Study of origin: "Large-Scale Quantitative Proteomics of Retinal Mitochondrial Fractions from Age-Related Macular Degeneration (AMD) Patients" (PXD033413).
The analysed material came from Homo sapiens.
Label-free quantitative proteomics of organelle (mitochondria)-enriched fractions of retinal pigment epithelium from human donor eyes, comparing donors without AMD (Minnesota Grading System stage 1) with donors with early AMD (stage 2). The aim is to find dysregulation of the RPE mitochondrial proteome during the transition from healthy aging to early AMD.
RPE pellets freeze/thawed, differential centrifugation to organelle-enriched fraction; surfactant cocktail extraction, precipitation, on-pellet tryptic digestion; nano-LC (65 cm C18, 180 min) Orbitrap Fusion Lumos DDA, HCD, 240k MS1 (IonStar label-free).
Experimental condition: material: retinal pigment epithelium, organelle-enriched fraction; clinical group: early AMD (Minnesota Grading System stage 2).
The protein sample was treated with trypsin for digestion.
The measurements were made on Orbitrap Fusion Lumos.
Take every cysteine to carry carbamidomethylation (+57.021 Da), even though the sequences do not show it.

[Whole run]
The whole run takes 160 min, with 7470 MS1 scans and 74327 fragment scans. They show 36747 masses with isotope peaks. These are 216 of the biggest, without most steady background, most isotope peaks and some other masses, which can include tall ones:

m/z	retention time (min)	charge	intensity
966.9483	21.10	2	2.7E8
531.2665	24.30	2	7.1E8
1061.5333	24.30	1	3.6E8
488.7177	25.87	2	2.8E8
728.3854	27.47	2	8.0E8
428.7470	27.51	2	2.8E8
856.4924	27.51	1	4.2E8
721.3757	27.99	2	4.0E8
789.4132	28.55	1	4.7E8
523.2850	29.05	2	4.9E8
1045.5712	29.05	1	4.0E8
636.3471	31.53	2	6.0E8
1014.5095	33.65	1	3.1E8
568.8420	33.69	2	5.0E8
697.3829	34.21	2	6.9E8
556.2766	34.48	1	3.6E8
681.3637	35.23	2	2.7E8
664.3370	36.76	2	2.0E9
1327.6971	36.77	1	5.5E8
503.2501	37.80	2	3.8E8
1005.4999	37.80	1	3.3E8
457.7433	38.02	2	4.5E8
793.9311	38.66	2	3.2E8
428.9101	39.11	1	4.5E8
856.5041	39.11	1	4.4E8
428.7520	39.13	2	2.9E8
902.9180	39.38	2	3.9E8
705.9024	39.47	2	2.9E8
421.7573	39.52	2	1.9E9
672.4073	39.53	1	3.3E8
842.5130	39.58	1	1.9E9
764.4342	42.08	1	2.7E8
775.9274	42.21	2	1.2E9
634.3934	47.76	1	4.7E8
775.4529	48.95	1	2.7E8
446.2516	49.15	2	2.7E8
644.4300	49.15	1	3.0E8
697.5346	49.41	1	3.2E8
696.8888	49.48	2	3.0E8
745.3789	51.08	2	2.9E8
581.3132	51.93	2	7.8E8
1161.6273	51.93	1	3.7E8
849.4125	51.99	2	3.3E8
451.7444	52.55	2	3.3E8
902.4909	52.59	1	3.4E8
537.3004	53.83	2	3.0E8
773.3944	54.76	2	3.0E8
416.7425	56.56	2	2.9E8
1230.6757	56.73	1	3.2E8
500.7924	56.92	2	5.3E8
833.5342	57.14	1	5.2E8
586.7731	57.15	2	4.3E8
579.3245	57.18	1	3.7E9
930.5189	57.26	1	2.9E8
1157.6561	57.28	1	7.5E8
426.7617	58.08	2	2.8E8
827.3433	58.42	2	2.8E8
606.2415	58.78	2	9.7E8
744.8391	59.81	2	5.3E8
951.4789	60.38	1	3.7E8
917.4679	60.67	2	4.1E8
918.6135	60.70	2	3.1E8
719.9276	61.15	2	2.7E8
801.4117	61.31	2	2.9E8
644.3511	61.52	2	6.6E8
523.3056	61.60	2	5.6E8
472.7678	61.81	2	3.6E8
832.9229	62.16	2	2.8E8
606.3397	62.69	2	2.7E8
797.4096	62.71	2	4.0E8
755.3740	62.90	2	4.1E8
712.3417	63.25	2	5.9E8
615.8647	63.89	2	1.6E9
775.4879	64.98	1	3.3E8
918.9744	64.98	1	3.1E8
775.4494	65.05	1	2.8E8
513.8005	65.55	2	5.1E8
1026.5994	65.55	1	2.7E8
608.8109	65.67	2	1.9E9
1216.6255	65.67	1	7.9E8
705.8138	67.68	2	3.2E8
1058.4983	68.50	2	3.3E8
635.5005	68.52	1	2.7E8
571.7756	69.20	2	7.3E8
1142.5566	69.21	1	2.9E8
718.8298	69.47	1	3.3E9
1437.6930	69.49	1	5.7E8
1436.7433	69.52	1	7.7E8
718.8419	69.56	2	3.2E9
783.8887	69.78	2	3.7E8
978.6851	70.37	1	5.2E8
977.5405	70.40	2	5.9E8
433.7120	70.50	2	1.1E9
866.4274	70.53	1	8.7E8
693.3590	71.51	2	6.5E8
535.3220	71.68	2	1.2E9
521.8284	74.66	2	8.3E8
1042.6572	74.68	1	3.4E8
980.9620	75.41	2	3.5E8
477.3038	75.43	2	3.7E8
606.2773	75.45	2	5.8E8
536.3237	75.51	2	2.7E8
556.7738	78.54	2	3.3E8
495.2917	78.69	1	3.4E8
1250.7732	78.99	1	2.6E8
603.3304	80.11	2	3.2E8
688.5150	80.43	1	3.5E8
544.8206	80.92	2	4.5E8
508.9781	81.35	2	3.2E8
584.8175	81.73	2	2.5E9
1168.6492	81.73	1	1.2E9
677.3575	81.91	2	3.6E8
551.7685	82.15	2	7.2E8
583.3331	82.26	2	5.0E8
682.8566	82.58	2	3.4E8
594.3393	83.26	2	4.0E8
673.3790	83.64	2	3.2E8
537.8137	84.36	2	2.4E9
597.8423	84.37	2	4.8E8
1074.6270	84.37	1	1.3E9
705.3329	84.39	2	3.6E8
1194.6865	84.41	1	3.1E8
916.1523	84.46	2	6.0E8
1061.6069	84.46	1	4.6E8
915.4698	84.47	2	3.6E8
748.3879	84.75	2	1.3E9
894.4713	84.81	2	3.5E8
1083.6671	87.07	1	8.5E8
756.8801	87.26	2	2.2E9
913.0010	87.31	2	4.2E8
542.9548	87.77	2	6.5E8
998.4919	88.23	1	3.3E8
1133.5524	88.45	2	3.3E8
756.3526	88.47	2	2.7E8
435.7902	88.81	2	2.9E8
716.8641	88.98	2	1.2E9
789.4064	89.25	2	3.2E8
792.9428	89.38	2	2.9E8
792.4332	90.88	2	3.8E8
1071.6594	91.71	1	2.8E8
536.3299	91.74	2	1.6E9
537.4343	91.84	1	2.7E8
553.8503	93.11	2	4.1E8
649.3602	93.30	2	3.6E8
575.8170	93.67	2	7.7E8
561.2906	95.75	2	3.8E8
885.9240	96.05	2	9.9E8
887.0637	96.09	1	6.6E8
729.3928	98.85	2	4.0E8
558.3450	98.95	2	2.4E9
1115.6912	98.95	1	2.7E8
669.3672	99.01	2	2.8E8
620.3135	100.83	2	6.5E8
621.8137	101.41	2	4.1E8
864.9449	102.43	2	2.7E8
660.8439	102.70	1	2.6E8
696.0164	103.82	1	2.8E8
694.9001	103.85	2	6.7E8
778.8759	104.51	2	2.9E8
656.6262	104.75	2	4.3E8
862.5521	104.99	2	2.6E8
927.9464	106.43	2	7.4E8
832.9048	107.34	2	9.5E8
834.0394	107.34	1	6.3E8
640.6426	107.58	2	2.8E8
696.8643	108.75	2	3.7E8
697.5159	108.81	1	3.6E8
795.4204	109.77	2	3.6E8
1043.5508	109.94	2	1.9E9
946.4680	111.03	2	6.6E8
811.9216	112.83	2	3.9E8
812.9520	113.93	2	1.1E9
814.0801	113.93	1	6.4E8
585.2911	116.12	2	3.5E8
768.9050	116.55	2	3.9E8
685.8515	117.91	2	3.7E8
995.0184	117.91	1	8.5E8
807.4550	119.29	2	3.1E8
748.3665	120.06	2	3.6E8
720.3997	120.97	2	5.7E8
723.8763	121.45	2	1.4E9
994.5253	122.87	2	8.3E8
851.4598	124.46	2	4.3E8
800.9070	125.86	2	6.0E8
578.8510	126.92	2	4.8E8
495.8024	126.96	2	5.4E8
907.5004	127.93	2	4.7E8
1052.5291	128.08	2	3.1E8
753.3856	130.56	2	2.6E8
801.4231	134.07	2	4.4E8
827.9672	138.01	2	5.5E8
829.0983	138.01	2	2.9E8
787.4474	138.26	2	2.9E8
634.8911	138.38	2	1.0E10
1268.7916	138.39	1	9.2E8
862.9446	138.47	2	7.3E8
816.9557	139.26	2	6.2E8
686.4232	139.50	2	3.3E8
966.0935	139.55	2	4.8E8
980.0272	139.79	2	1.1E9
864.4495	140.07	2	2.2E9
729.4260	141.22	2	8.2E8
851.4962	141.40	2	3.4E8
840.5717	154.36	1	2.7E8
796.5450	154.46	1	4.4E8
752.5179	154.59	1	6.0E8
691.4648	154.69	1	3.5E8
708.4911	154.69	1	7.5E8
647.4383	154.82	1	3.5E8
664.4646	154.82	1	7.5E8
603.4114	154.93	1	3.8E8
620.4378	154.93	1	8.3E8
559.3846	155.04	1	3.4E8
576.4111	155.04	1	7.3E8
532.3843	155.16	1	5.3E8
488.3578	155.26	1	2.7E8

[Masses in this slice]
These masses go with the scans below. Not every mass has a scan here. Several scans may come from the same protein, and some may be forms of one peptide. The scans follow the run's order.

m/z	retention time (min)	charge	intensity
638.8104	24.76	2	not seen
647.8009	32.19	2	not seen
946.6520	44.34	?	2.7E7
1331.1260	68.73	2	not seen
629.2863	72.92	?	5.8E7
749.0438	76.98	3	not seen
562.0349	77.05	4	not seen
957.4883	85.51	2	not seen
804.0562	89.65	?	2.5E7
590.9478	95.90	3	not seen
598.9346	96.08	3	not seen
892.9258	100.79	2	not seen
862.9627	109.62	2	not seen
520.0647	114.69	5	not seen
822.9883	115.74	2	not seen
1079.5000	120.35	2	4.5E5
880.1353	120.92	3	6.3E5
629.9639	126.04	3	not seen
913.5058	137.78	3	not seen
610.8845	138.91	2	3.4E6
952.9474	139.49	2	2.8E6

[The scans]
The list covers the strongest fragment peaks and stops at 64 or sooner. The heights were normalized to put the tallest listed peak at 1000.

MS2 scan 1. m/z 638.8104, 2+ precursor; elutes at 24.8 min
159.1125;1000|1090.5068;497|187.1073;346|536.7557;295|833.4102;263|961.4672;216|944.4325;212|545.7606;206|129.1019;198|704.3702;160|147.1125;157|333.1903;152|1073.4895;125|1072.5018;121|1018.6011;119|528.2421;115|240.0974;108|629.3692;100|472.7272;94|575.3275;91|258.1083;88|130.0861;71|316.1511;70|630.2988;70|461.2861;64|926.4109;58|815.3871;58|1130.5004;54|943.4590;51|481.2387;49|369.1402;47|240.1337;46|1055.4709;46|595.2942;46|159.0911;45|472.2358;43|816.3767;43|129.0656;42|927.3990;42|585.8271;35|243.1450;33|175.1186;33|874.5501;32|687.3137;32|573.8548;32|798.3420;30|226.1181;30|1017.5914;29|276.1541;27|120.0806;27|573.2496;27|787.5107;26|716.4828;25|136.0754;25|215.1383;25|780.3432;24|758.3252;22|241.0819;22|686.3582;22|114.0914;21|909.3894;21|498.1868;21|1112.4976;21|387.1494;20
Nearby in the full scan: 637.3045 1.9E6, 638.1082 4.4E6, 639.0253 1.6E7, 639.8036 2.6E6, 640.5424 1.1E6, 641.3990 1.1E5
Matched peaks:
147.1125 → y1 +K
333.1903 → y2 +W
461.2861 → y3 +K
575.3275 → y4 +N
704.3702 → y5 +E
833.4102 → y6 +E
961.4672 → y7 +Q
481.2387 → y7++
1090.5068 → y8 +E
545.7606 → y8++
595.2942 → y9++ +V
187.1073 → b2 +SV
316.1511 → b3 +E
573.2496 → b5 +QE
944.4325 → b8 +ENK
1130.5004 → b9 +W
129.1019 → y1-H2O
130.0861 → y1-NH3
686.3582 → y5-H2O
943.4590 → y7-H2O
472.2358 → y7-H2O++
1072.5018 → y8-H2O
1073.4895 → y8-NH3
536.7557 → y8-H2O++
926.4109 → b8-H2O
927.3990 → b8-NH3
1112.4976 → b9-H2O
159.1125 → a2
630.2988 → precursor-NH3++
240.0974 → int. EQ-H2O
243.1450 → int. NK
258.1083 → int. EQ
369.1402 → int. EQE-H2O
387.1494 → int. EQE
159.0911 → Imm-W
Best candidate: SVEQEENKWK
Conf.: 99%
Competing matches: none
From: Kinectin (KTN1, Q86UP2)

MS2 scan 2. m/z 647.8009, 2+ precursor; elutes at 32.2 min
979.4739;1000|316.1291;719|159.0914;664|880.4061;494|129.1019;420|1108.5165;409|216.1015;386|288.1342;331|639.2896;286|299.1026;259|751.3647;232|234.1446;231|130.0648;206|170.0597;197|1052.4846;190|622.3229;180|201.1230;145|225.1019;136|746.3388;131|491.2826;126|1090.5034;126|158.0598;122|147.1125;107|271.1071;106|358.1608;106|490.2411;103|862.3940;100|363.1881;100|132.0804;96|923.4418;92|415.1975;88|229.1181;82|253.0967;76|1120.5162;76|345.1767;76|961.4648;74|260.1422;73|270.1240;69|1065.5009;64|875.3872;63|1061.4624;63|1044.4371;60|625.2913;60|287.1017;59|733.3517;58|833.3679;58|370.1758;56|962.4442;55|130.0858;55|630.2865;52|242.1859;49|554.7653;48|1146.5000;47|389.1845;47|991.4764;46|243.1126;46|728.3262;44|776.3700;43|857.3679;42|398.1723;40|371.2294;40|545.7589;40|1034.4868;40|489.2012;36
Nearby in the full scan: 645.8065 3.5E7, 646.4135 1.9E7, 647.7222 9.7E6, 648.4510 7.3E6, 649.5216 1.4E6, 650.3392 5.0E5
Matched peaks:
147.1125 → y1 +K
234.1446 → y2 +S
363.1881 → y3 +E
491.2826 → y4 +K
622.3229 → y5 +M
751.3647 → y6 +E
880.4061 → y7 +E
979.4739 → y8 +V
490.2411 → y8++
1108.5165 → y9 +E
554.7653 → y9++
316.1291 → b2 +WE
415.1975 → b3 +V
1061.4624 → b8
129.1019 → y1-H2O
130.0858 → y1-NH3
345.1767 → y3-H2O
733.3517 → y6-H2O
862.3940 → y7-H2O
961.4648 → y8-H2O
962.4442 → y8-NH3
1090.5034 → y9-H2O
545.7589 → y9-H2O++
1044.4371 → b8-NH3
288.1342 → a2
639.2896 → precursor-NH3++
201.1230 → int. EV-CO
229.1181 → int. EV
260.1422 → int. MK
358.1608 → int. EVE
389.1845 → int. EMK
489.2012 → int. VEEM
159.0914 → Imm-W
Best candidate: WEVEEMKESK
Conf.: 99%
Competing matches: none
From: Calnexin (CANX, P27824)

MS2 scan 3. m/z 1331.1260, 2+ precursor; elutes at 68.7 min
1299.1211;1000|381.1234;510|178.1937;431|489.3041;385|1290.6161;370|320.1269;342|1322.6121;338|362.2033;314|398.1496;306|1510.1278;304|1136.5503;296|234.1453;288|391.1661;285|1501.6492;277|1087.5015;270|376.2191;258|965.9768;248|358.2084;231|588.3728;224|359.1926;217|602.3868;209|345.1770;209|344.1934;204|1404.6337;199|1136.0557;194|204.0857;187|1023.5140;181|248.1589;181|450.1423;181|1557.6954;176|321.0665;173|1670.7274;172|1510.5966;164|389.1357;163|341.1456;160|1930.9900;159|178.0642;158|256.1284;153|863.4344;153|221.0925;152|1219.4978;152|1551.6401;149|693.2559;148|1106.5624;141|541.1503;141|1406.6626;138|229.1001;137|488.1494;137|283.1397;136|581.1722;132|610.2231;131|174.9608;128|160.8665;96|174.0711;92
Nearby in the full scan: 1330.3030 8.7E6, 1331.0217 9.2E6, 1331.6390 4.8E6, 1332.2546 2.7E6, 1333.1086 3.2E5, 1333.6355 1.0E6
Matched peaks:
248.1589 → y2 +TK
376.2191 → y3 +Q
489.3041 → y4 +L
602.3868 → y5 +L
1930.9900 → y17
965.9768 → y17++
1023.5140 → y18++ +D
1136.0557 → y20++ +PQ
320.1269 → b3 +TM(ox)A
391.1661 → b4 +A
1087.5015 → b10
358.2084 → y3-H2O
359.1926 → y3-NH3
1557.6954 → y14-NH3
256.1284 → b3-CH4SO
221.0925 → a2
1299.1211 → precursor-CH4SO++
1322.6121 → precursor-NH3++
341.1456 → int. PQD
1136.5503 → y20++ isotope
Best candidate: TM(ox)AAPQDSLRPGEEDEGMQLLQTK
Conf.: 90%
Competing matches: none
From: Receptor for retinol uptake STRA6 (STRA6, Q9BX79)

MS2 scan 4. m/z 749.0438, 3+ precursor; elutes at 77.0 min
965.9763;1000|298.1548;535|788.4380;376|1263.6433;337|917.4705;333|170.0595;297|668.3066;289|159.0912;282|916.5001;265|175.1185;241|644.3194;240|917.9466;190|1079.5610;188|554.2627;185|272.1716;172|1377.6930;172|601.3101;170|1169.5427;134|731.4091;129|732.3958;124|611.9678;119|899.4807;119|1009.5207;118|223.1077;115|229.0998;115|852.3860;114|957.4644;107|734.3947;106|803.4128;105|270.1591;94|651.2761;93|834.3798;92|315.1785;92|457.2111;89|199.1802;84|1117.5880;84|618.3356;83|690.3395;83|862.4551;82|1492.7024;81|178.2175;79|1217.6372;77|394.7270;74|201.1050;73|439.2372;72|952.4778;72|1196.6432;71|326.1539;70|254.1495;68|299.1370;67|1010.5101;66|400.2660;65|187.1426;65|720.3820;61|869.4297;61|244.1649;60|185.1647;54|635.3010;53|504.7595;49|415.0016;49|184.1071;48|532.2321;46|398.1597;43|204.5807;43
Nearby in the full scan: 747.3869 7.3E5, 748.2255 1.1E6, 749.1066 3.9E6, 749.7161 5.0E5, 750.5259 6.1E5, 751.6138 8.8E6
Matched peaks:
175.1185 → y1 +R
272.1716 → y2 +P
400.2660 → y3 +K
618.3356 → y4 +W(diox)
731.4091 → y5 +I
788.4380 → y6 +G
394.7270 → y6++
916.5001 → y7 +Q
1079.5610 → y8 +Y
1263.6433 → y10 +PS
1377.6930 → y11 +N
1492.7024 → y12 +D
803.4128 → y13++ +I
611.9678 → y15+++ +PM
965.9763 → y16++ +P
644.3194 → y16+++
315.1785 → b2 +WK
601.3101 → y4-NH3
899.4807 → y7-NH3
957.4644 → y16-NH3++
298.1548 → b2-NH3
201.1050 → int. PM-CO
229.0998 → int. PM
299.1370 → int. NPS
326.1539 → int. PPM
439.2372 → int. PPMI
457.2111 → int. PMID
554.2627 → int. PPMID
668.3066 → int. PPMIDN
159.0912 → Imm-W
Best candidate: WKPPMIDNPSYQGIW(diox)KPR
Conf.: 90%
Competing matches: none
From: Calnexin (CANX, P27824)

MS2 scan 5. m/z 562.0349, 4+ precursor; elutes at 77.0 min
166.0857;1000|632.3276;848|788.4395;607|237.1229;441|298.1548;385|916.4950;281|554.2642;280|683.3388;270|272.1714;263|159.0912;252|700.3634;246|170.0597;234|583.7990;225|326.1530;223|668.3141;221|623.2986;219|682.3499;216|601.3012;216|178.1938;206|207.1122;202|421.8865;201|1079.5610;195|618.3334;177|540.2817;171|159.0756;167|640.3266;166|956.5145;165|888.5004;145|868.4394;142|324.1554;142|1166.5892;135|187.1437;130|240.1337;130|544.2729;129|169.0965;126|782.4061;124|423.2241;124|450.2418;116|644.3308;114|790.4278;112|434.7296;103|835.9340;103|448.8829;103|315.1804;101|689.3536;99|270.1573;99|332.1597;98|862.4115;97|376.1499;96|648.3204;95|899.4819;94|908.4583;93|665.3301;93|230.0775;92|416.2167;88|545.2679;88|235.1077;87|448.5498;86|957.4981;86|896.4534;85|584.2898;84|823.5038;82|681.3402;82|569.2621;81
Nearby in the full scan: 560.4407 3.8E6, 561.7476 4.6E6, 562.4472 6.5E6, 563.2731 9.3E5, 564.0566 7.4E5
The same neutral mass as scan 4, at another charge and at about the same time. Recurring here: that scan's b2, y2, y4, y6, y7 and y8.
Matched peaks:
272.1714 → y2 +PR
618.3334 → y4 +W(diox)K
788.4395 → y6 +GI
916.4950 → y7 +Q
1079.5610 → y8 +Y
540.2817 → y8++
583.7990 → y9++ +S
632.3276 → y10++ +P
421.8865 → y10+++
689.3536 → y11++ +N
315.1804 → b2 +WK
640.3266 → b5 +PPM
868.4394 → b7 +ID
434.7296 → b7++
601.3012 → y4-NH3
899.4819 → y7-NH3
450.2418 → y7-NH3++
908.4583 → y15-H2O++
298.1548 → b2-NH3
623.2986 → b5-NH3
230.0775 → int. DN
326.1530 → int. PPM
332.1597 → int. IW(diox)
554.2642 → int. PPMID
159.0912 → Imm-W
Best candidate: WKPPMIDNPSYQGIW(diox)KPR
Conf.: 90%
Competing matches: none
From: Calnexin (CANX, P27824)

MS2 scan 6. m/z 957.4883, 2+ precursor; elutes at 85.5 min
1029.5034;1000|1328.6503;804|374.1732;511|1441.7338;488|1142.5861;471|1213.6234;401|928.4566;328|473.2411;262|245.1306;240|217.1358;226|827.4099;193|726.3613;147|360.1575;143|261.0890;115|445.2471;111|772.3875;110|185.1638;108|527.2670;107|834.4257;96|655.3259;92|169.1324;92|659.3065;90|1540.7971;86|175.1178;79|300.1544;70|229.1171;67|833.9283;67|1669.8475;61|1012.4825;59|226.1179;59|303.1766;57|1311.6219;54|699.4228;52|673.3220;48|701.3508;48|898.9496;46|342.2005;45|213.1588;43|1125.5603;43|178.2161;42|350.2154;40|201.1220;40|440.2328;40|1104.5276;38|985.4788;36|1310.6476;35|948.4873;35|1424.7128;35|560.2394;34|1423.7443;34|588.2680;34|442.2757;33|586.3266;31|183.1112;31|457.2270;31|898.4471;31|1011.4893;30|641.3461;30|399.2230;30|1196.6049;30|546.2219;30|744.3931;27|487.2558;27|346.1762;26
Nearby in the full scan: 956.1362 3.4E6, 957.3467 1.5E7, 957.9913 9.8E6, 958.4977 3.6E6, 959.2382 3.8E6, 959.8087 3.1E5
Matched peaks:
175.1178 → y1 +R
303.1766 → y2 +Q
440.2328 → y3 +H
527.2670 → y4 +S
655.3259 → y5 +Q
726.3613 → y6 +A
827.4099 → y7 +T
928.4566 → y8 +T
1029.5034 → y9 +T
1142.5861 → y10 +I
1213.6234 → y11 +A
1328.6503 → y12 +D
1441.7338 → y13 +I
1540.7971 → y14 +V
1669.8475 → y15 +E
245.1306 → b2 +IM
374.1732 → b3 +E
473.2411 → b4 +V
586.3266 → b5 +I
701.3508 → b6 +D
772.3875 → b7 +A
1011.4893 → y9-H2O
1012.4825 → y9-NH3
1125.5603 → y10-NH3
1196.6049 → y11-NH3
1310.6476 → y12-H2O
1311.6219 → y12-NH3
1424.7128 → y13-NH3
217.1358 → a2
346.1762 → a3
445.2471 → a4
744.3931 → a7
948.4873 → precursor-H2O++
185.1638 → int. VI-CO
201.1220 → int. EV-CO
213.1588 → int. VI
229.1171 → int. EV
261.0890 → int. ME
300.1544 → int. IDA
342.2005 → int. EVI
360.1575 → int. MEV
399.2230 → int. VIDA
457.2270 → int. EVID
Best candidate: IMEVIDAITTTAQSHQR
Conf.: 99%
Competing matches: none
From: ATP-dependent 6-phosphofructokinase, liver type (PFKL, P17858)

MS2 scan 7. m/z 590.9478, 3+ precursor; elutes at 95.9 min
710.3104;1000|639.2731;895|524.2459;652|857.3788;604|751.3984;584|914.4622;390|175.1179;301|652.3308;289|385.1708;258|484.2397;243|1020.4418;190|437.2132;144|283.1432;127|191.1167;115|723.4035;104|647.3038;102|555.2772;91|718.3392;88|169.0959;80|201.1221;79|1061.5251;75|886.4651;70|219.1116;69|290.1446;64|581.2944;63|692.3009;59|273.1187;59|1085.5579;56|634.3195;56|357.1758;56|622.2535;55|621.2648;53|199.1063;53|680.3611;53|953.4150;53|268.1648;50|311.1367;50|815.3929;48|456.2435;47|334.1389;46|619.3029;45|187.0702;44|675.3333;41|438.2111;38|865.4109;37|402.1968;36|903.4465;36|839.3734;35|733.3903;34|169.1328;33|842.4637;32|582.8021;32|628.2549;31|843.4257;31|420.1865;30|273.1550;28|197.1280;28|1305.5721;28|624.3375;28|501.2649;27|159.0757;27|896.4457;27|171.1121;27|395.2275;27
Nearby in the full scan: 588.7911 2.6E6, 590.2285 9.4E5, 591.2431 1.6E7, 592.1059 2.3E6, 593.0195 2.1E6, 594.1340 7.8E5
Matched peaks:
175.1179 → y1 +R
290.1446 → y2 +D
437.2132 → y3 +F
219.1116 → y3++
524.2459 → y4 +S
639.2731 → y5 +D
710.3104 → y6 +A
857.3788 → y7 +F
1020.4418 → y8 +Y
1305.5721 → y11 +GEV
169.0959 → b2 +AP
268.1648 → b3 +V
652.3308 → b7
751.3984 → b8 +V
914.4622 → b9 +Y
1061.5251 → b10 +F
273.1187 → y2-NH3
420.1865 → y3-NH3
621.2648 → y5-H2O
622.2535 → y5-NH3
311.1367 → y5-H2O++
692.3009 → y6-H2O
839.3734 → y7-H2O
634.3195 → b7-H2O
733.3903 → b8-H2O
896.4457 → b9-H2O
624.3375 → a7
723.4035 → a8
886.4651 → a9
159.0757 → int. TG
169.1328 → int. PV-CO
171.1121 → int. PT-CO
187.0702 → int. GE
197.1280 → int. PV
199.1063 → int. PT
334.1389 → int. FAD
385.1708 → int. PTGE
395.2275 → int. PVPT
484.2397 → int. PTGEV
581.2944 → int. PVPTGE
647.3038 → int. PTGEVY
Best candidate: APVPTGEVYFADSFDR
Conf.: 99%
Competing matches: none
From: Calnexin (CANX, P27824)

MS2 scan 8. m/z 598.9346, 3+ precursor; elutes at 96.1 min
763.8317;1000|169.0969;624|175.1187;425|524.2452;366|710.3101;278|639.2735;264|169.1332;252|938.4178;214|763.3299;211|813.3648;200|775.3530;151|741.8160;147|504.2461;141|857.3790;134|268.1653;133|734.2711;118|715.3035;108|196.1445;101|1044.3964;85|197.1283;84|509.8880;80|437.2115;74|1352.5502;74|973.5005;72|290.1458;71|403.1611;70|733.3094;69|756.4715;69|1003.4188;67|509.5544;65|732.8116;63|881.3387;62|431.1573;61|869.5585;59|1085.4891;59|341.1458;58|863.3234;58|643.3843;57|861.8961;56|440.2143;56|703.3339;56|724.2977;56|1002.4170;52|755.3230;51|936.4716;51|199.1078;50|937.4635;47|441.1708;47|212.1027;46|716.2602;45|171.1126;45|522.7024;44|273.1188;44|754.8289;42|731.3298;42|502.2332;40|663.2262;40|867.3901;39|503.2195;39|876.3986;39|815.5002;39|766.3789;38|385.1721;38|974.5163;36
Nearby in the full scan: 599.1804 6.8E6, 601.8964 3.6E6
Against scan 7, the neutral mass is about 23.96 Da heavier. The peaks in common include scan 7's b2, b3, y1, y2, y3 and y4. Shifted by that mass: scan 7's y5 to 663.2262, y6 to 734.2711, y7 to 881.3387, y8 to 1044.3964.
Matched peaks:
175.1187 → y1 +R
290.1458 → y2 +D
437.2115 → y3 +F
524.2452 → y4 +S
663.2262 → y5 +D(al)
734.2711 → y6 +A
881.3387 → y7 +F
441.1708 → y7++
1044.3964 → y8 +Y
522.7024 → y8++
169.0969 → b2 +AP
268.1653 → b3 +V
273.1188 → y2-NH3
716.2602 → y6-H2O
863.3234 → y7-H2O
385.1721 → int. PTGE
Best candidate: APVPTGEVYFADSFDR, carrying an aluminium ion in place of three protons (+23.958 Da) at an undetermined site
Conf.: 90%
Competing matches: none
From: Calnexin (CANX, P27824)

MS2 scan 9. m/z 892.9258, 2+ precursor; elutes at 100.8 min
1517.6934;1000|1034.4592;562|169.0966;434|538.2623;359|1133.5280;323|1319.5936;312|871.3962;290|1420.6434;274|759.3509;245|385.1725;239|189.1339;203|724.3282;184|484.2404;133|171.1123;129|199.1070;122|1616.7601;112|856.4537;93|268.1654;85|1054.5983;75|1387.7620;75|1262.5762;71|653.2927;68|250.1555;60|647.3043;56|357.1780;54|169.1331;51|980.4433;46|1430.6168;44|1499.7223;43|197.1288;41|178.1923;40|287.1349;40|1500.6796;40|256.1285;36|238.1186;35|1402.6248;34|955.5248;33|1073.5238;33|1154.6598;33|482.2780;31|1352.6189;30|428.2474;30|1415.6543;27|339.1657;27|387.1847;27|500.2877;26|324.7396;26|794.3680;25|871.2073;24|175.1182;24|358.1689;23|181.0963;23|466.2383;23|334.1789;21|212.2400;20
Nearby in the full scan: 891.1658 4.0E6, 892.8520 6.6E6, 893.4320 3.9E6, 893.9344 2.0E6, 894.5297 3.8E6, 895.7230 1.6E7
Matched peaks:
189.1339 → y1 +R(me)
538.2623 → y4 +SFD
653.2927 → y5 +D
724.3282 → y6 +A
871.3962 → y7 +F
1034.4592 → y8 +Y
1133.5280 → y9 +V
1262.5762 → y10 +E
1319.5936 → y11 +G
1420.6434 → y12 +T
1517.6934 → y13 +P
759.3509 → y13++
1616.7601 → y14 +V
169.0966 → b2 +AP
268.1654 → b3 +V
287.1349 → y2-NH3
1402.6248 → y12-H2O
1500.6796 → y13-NH3
250.1555 → b3-H2O
169.1331 → int. PV-CO
171.1123 → int. PT-CO
181.0963 → int. PT-H2O
197.1288 → int. PV
199.1070 → int. PT
238.1186 → int. PTG-H2O
256.1285 → int. PTG
385.1725 → int. PTGE
484.2404 → int. PTGEV
647.3043 → int. PTGEVY
Best candidate: APVPTGEVYFADSFDR(me)
Conf.: 45%
Competing matches: APVPTGEVYFADSFD(me)R (45%)
Positional isomers that this scan does not fully resolve.
From: Calnexin (CANX, P27824)

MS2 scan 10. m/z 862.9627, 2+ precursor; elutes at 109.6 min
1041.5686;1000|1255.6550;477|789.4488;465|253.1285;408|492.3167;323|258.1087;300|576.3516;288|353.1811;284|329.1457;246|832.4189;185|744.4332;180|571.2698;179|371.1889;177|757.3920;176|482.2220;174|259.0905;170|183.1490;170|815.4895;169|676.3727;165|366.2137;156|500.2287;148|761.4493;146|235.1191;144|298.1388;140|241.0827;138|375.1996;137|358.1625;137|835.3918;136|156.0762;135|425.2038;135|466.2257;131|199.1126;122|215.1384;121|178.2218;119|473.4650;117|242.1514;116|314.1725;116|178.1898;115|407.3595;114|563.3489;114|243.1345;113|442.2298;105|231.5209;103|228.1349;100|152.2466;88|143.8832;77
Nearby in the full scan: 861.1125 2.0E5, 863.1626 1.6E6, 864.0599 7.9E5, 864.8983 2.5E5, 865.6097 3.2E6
Matched peaks:
156.0762 → y1 +H
253.1285 → y2 +P
366.2137 → y3 +L
576.3516 → y5 +PL
744.4332 → y7 +PA
815.4895 → y8 +A
1041.5686 → y10 +PE
243.1345 → b2 +EL
371.1889 → b3 +Q
500.2287 → b4 +E
571.2698 → b5 +A
235.1191 → y2-H2O
789.4488 → y15-H2O++
353.1811 → b3-H2O
482.2220 → b4-H2O
215.1384 → a2
258.1087 → int. QE
298.1388 → int. PEA
314.1725 → int. EAL
329.1457 → int. QEA
442.2298 → int. LQEA
466.2257 → int. PEAPA
492.3167 → int. PAPLL
Best candidate: ELQEALPEAPAPLLPH
Conf.: 99%
Competing matches: none
From: Bcl-2-like protein 13 (BCL2L13, Q9BXK5)

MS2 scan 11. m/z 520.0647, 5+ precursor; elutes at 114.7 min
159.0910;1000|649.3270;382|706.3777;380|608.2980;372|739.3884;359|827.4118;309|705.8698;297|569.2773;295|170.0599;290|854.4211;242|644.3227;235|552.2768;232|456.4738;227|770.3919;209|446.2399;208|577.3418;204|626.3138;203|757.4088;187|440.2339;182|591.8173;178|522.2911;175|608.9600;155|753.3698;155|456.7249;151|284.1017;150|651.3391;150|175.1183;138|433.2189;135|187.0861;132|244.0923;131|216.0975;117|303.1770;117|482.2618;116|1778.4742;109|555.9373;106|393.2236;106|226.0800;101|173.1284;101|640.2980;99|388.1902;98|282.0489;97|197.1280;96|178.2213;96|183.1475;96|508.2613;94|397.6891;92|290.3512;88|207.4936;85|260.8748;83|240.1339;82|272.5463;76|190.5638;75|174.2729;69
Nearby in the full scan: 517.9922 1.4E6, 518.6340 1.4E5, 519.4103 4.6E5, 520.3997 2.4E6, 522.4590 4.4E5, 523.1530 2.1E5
Matched peaks:
175.1183 → y1 +R
303.1770 → y2 +Q
440.2339 → y3 +H
569.2773 → y4 +E
739.3884 → y6 +AV
854.4211 → y7 +D
591.8173 → y10++ +SLK
649.3270 → y11++ +D
433.2189 → y11+++
705.8698 → y12++ +L
770.3919 → y13++ +E
827.4118 → y14++ +N
644.3227 → b6
757.4088 → b7 +L
240.1339 → b2-H2O
482.2618 → b4-H2O
626.3138 → b6-H2O
216.0975 → int. NE-CO
226.0800 → int. NE-H2O
244.0923 → int. NE
159.0910 → Imm-W
706.3777 → y12++ isotope
Best candidate: EKEISGLWNELDSLKDAVEHQR
Conf.: 99%
Competing matches: none
From: Kinectin (KTN1, Q86UP2)

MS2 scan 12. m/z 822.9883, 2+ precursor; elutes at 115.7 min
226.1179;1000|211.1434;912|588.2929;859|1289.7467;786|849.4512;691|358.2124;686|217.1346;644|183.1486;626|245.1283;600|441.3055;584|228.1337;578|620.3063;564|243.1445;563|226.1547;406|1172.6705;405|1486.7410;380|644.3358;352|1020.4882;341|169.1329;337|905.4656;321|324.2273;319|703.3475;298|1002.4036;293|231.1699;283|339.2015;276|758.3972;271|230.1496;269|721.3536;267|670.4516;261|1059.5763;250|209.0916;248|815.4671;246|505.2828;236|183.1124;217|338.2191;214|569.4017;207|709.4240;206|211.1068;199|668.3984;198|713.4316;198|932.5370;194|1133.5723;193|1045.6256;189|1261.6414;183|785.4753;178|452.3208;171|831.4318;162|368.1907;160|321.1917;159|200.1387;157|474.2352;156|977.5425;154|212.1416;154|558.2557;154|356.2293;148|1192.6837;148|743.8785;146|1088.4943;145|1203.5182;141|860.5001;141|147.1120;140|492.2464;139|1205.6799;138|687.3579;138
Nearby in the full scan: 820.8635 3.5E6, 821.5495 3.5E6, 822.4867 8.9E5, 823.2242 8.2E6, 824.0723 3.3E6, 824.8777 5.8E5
Matched peaks:
231.1699 → y2 +IV
441.3055 → y4 +PL
569.4017 → y5 +K
670.4516 → y6 +T
785.4753 → y7 +D
932.5370 → y8 +F
1045.6256 → y9 +L
1192.6837 → y10 +F
1289.7467 → y11 +P
709.4240 → y12++ +K
228.1337 → b2 +LN
356.2293 → b3 +K
713.4316 → b6 +PFL
860.5001 → b7 +F
211.1068 → b2-NH3
338.2191 → b3-H2O
339.2015 → b3-NH3
200.1387 → a2
324.2273 → int. PLI
358.2124 → int. PFL
452.3208 → int. KPLI
492.2464 → int. FDTK
505.2828 → int. PFLF
620.3063 → int. PFLFD
721.3536 → int. PFLFDT
Best candidate: LNKPFLFDTKPLIV
Conf.: 99%
Competing matches: none
From: Calnexin (CANX, P27824)

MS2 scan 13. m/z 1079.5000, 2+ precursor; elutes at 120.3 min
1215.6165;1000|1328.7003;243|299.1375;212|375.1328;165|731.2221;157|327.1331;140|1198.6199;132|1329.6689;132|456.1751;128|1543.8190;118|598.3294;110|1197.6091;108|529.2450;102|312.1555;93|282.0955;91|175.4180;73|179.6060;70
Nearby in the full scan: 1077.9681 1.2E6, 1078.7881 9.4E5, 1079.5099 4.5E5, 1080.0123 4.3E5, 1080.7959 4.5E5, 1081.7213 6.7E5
Matched peaks:
598.3294 → y6
1215.6165 → y11
1328.7003 → y12 +L
327.1331 → b2 +YY
456.1751 → b3 +E
1197.6091 → y11-H2O
299.1375 → a2
375.1328 → int. CDV
1198.6199 → y11-H2O isotope
Best candidate: YYECDVLPFMEIGSVAHK
Conf.: 90%
Competing matches: none
From: Protein wntless homolog (WLS, Q5T9L3)

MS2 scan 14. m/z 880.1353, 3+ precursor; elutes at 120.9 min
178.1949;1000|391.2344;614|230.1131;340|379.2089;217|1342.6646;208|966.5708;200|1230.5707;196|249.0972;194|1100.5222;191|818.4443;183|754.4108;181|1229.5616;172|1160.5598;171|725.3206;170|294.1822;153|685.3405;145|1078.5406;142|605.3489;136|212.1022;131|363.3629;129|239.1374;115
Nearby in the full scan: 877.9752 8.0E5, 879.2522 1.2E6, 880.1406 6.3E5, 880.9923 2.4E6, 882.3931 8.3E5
Matched peaks:
294.1822 → y2 +FK
391.2344 → y3 +P
754.4108 → y6 +YSL
966.5708 → y8 +LV
379.2089 → b3 +QHI
818.4443 → b8
249.0972 → b2-NH3
212.1022 → int. GAT-H2O
230.1131 → int. GAT
Best candidate: QHIPGATLLQQNDQQLVYSLPFK
Conf.: 90%
Competing matches: none
From: Cholesterol transporter ABCA5 (ABCA5, Q8WWZ7)

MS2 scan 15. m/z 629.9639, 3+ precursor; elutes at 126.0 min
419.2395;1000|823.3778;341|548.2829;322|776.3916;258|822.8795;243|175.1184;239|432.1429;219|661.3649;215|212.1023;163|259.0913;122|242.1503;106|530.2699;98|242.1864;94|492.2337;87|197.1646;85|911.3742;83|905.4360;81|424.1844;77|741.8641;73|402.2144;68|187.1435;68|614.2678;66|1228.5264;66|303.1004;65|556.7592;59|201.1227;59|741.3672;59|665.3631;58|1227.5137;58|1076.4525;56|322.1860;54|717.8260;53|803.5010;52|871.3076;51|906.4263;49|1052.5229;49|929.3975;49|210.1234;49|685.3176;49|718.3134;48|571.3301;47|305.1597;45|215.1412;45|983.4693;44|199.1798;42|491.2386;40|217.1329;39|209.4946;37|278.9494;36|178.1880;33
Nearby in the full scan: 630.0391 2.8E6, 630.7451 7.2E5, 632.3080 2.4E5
Matched peaks:
175.1184 → y1 +R
322.1860 → y2 +F
419.2395 → y3 +P
210.1234 → y3++
548.2829 → y4 +E
661.3649 → y5 +L
776.3916 → y6 +D
905.4360 → y7 +E
1052.5229 → y8 +F
718.3134 → y11++ +PD(al)F
242.1864 → b2 +KI
983.4693 → b8
492.2337 → b8++
556.7592 → b9++ +E
1227.5137 → b10 +D
614.2678 → b10++
305.1597 → y2-NH3
402.2144 → y3-NH3
530.2699 → y4-H2O
212.1023 → int. PN
424.1844 → int. FFE
1228.5264 → b10 isotope
Best candidate: KIPNPDFFEDLEPFR with an aluminium ion in place of three protons (+23.958 Da); the site is not settled
Conf.: 90%
Competing matches: none
From: Calnexin (CANX, P27824)

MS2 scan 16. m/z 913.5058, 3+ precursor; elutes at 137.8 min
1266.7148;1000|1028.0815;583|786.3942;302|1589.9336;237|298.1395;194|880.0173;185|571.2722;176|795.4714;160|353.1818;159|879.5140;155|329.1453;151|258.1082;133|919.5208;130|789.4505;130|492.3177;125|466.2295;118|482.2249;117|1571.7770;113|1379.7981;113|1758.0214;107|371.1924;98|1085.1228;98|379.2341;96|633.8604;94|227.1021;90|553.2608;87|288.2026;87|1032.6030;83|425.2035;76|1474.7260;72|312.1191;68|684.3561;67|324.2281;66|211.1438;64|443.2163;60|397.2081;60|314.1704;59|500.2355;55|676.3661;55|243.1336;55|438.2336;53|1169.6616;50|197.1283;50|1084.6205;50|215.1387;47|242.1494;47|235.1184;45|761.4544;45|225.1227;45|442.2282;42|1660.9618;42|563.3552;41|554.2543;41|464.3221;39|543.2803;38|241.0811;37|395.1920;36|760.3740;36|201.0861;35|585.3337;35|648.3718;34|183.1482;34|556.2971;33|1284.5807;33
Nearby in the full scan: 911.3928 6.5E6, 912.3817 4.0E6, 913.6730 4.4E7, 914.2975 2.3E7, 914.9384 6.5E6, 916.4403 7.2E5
Relative to scan 10, the neutral mass is about 1013.58 Da heavier. Shared peaks include that scan's b2, b3, b4 and b5. Moved by the same mass: that scan's y1 to 1169.6616 (y11 here), y2 to 1266.7148 (y12 here), y3 to 1379.7981 (y13 here), y5 to 1589.9336 (y15 here), y7 to 1758.0214 (y17 here).
Matched peaks:
919.5208 → y9
1032.6030 → y10 +I
1169.6616 → y11 +H
585.3337 → y11++
1266.7148 → y12 +P
633.8604 → y12++
1379.7981 → y13 +L
1589.9336 → y15 +PL
795.4714 → y15++
1660.9618 → y16 +A
1758.0214 → y17 +P
879.5140 → y17++
1028.0815 → y20++ +PEA
1084.6205 → y21++ +L
243.1336 → b2 +EL
371.1924 → b3 +Q
500.2355 → b4 +E
571.2722 → b5 +A
684.3561 → b6 +L
225.1227 → b2-H2O
353.1818 → b3-H2O
482.2249 → b4-H2O
553.2608 → b5-H2O
215.1387 → a2
543.2803 → a5
183.1482 → int. LP-CO
201.0861 → int. EA
211.1438 → int. LP
227.1021 → int. PE
235.1184 → int. PH
242.1494 → int. LQ
258.1082 → int. QE
298.1395 → int. PEA
314.1704 → int. EAL
324.2281 → int. PLL
329.1453 → int. QEA
379.2341 → int. PAPL
395.1920 → int. PEAP
442.2282 → int. LQEA
466.2295 → int. PEAPA
492.3177 → int. PAPLL
880.0173 → y17++ isotope
1085.1228 → y21++ isotope
Best candidate: ELQEALPEAPAPLLPHITATSLLGTR
Conf.: 99%
Competing matches: none
From: Bcl-2-like protein 13 (BCL2L13, Q9BXK5)

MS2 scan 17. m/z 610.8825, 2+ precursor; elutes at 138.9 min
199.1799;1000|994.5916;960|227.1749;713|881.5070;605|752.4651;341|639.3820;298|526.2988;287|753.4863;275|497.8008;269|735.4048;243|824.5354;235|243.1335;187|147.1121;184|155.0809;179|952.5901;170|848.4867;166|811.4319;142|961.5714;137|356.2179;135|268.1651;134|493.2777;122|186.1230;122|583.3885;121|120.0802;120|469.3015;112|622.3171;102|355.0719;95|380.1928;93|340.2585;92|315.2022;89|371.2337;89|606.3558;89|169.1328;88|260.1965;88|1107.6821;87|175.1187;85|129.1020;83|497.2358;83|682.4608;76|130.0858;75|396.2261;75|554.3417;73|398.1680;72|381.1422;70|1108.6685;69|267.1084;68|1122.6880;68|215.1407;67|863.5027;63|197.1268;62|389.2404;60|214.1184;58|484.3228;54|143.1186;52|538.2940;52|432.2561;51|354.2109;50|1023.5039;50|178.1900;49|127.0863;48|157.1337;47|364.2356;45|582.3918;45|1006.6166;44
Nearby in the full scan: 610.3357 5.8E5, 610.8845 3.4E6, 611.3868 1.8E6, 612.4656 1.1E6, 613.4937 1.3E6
Matched peaks:
147.1121 → y1 +K
260.1965 → y2 +I
389.2404 → y3 +E
526.2988 → y4 +H
639.3820 → y5 +L
752.4651 → y6 +I
881.5070 → y7 +E
994.5916 → y8 +L
497.8008 → y8++
1107.6821 → y9 +L
554.3417 → y9++
227.1749 → b2 +LL
340.2585 → b3 +L
469.3015 → b4 +E
961.5714 → b8
129.1020 → y1-H2O
130.0858 → y1-NH3
863.5027 → y7-H2O
432.2561 → y7-H2O++
199.1799 → a2
215.1407 → int. LE-CO
243.1335 → int. LE
267.1084 → int. HE
356.2179 → int. LLE
364.2356 → int. ILH
380.1928 → int. LHE
493.2777 → int. EILH
Best candidate: LLLEILHEIK
Conf.: 99%
Competing matches: none
From: ERO1-like protein alpha (ERO1A, Q96HE7)

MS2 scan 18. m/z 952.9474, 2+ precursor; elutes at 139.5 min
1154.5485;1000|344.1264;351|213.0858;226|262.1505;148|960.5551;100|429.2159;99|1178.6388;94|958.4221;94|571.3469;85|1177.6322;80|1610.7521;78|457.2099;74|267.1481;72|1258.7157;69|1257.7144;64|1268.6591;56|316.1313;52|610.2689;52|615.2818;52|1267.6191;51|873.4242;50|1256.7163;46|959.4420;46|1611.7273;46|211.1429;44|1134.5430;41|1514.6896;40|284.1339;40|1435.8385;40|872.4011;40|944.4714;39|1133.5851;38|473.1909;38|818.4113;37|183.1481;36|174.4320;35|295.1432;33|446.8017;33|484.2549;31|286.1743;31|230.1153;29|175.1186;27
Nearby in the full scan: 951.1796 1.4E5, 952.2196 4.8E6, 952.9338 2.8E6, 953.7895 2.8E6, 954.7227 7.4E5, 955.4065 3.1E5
Matched peaks:
175.1186 → y1 +R
262.1505 → y2 +S
958.4221 → y8
1154.5485 → y10 +PV
1610.7521 → y14
295.1432 → b2 +FF
267.1481 → a2
183.1481 → int. IP-CO
211.1429 → int. IP
213.0858 → int. PD
344.1264 → int. PDM
457.2099 → int. PDMI
Best candidate: FFPDMIPVSSIYMDSR
Conf.: 90%
Competing matches: none
From: Cholesterol transporter ABCA5 (ABCA5, Q8WWZ7)

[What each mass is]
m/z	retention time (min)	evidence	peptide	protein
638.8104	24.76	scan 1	SVEQEENKWK	KTN1
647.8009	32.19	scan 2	WEVEEMKESK	CANX
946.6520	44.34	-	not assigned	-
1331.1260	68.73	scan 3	TM(ox)AAPQDSLRPGEEDEGMQLLQTK	STRA6
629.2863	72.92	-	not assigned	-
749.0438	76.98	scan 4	WKPPMIDNPSYQGIW(diox)KPR	CANX
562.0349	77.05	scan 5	WKPPMIDNPSYQGIW(diox)KPR	CANX
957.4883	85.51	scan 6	IMEVIDAITTTAQSHQR	PFKL
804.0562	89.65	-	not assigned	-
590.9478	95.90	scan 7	APVPTGEVYFADSFDR	CANX
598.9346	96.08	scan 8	APVPTGEVYFADSFDR plus an aluminium ion in place of three protons (+23.958 Da), site not determined	CANX
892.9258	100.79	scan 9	APVPTGEVYFADSFDR(me) (site uncertain)	CANX
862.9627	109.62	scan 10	ELQEALPEAPAPLLPH	BCL2L13
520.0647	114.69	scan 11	EKEISGLWNELDSLKDAVEHQR	KTN1
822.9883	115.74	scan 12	LNKPFLFDTKPLIV	CANX
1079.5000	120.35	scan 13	YYECDVLPFMEIGSVAHK	WLS
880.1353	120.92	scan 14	QHIPGATLLQQNDQQLVYSLPFK	ABCA5
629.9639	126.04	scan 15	KIPNPDFFEDLEPFR + an aluminium ion in place of three protons (+23.958 Da) (site open)	CANX
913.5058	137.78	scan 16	ELQEALPEAPAPLLPHITATSLLGTR	BCL2L13
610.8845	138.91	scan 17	LLLEILHEIK	ERO1A
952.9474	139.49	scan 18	FFPDMIPVSSIYMDSR	ABCA5

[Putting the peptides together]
- Scans 1 and 11: 2 peptides of Kinectin (KTN1, Q86UP2). These scans cover residues 1005-1026 and 1156-1165 of its 1357 residues.
- Scans 2, 4, 5, 7, 8, 9, 12 and 15: 5 peptides of Calnexin (CANX, P27824). These scans cover residues 62-77, 104-113, 135-148 and 383-415 of its 592 residues.
- Scans 10 and 16: 2 peptides of Bcl-2-like protein 13 (BCL2L13, Q9BXK5). These scans cover residues 333-358 of its 485 residues.
- Scans 14 and 18: 2 peptides of Cholesterol transporter ABCA5 (ABCA5, Q8WWZ7). These scans cover residues 141-156 and 729-751 of its 1642 residues.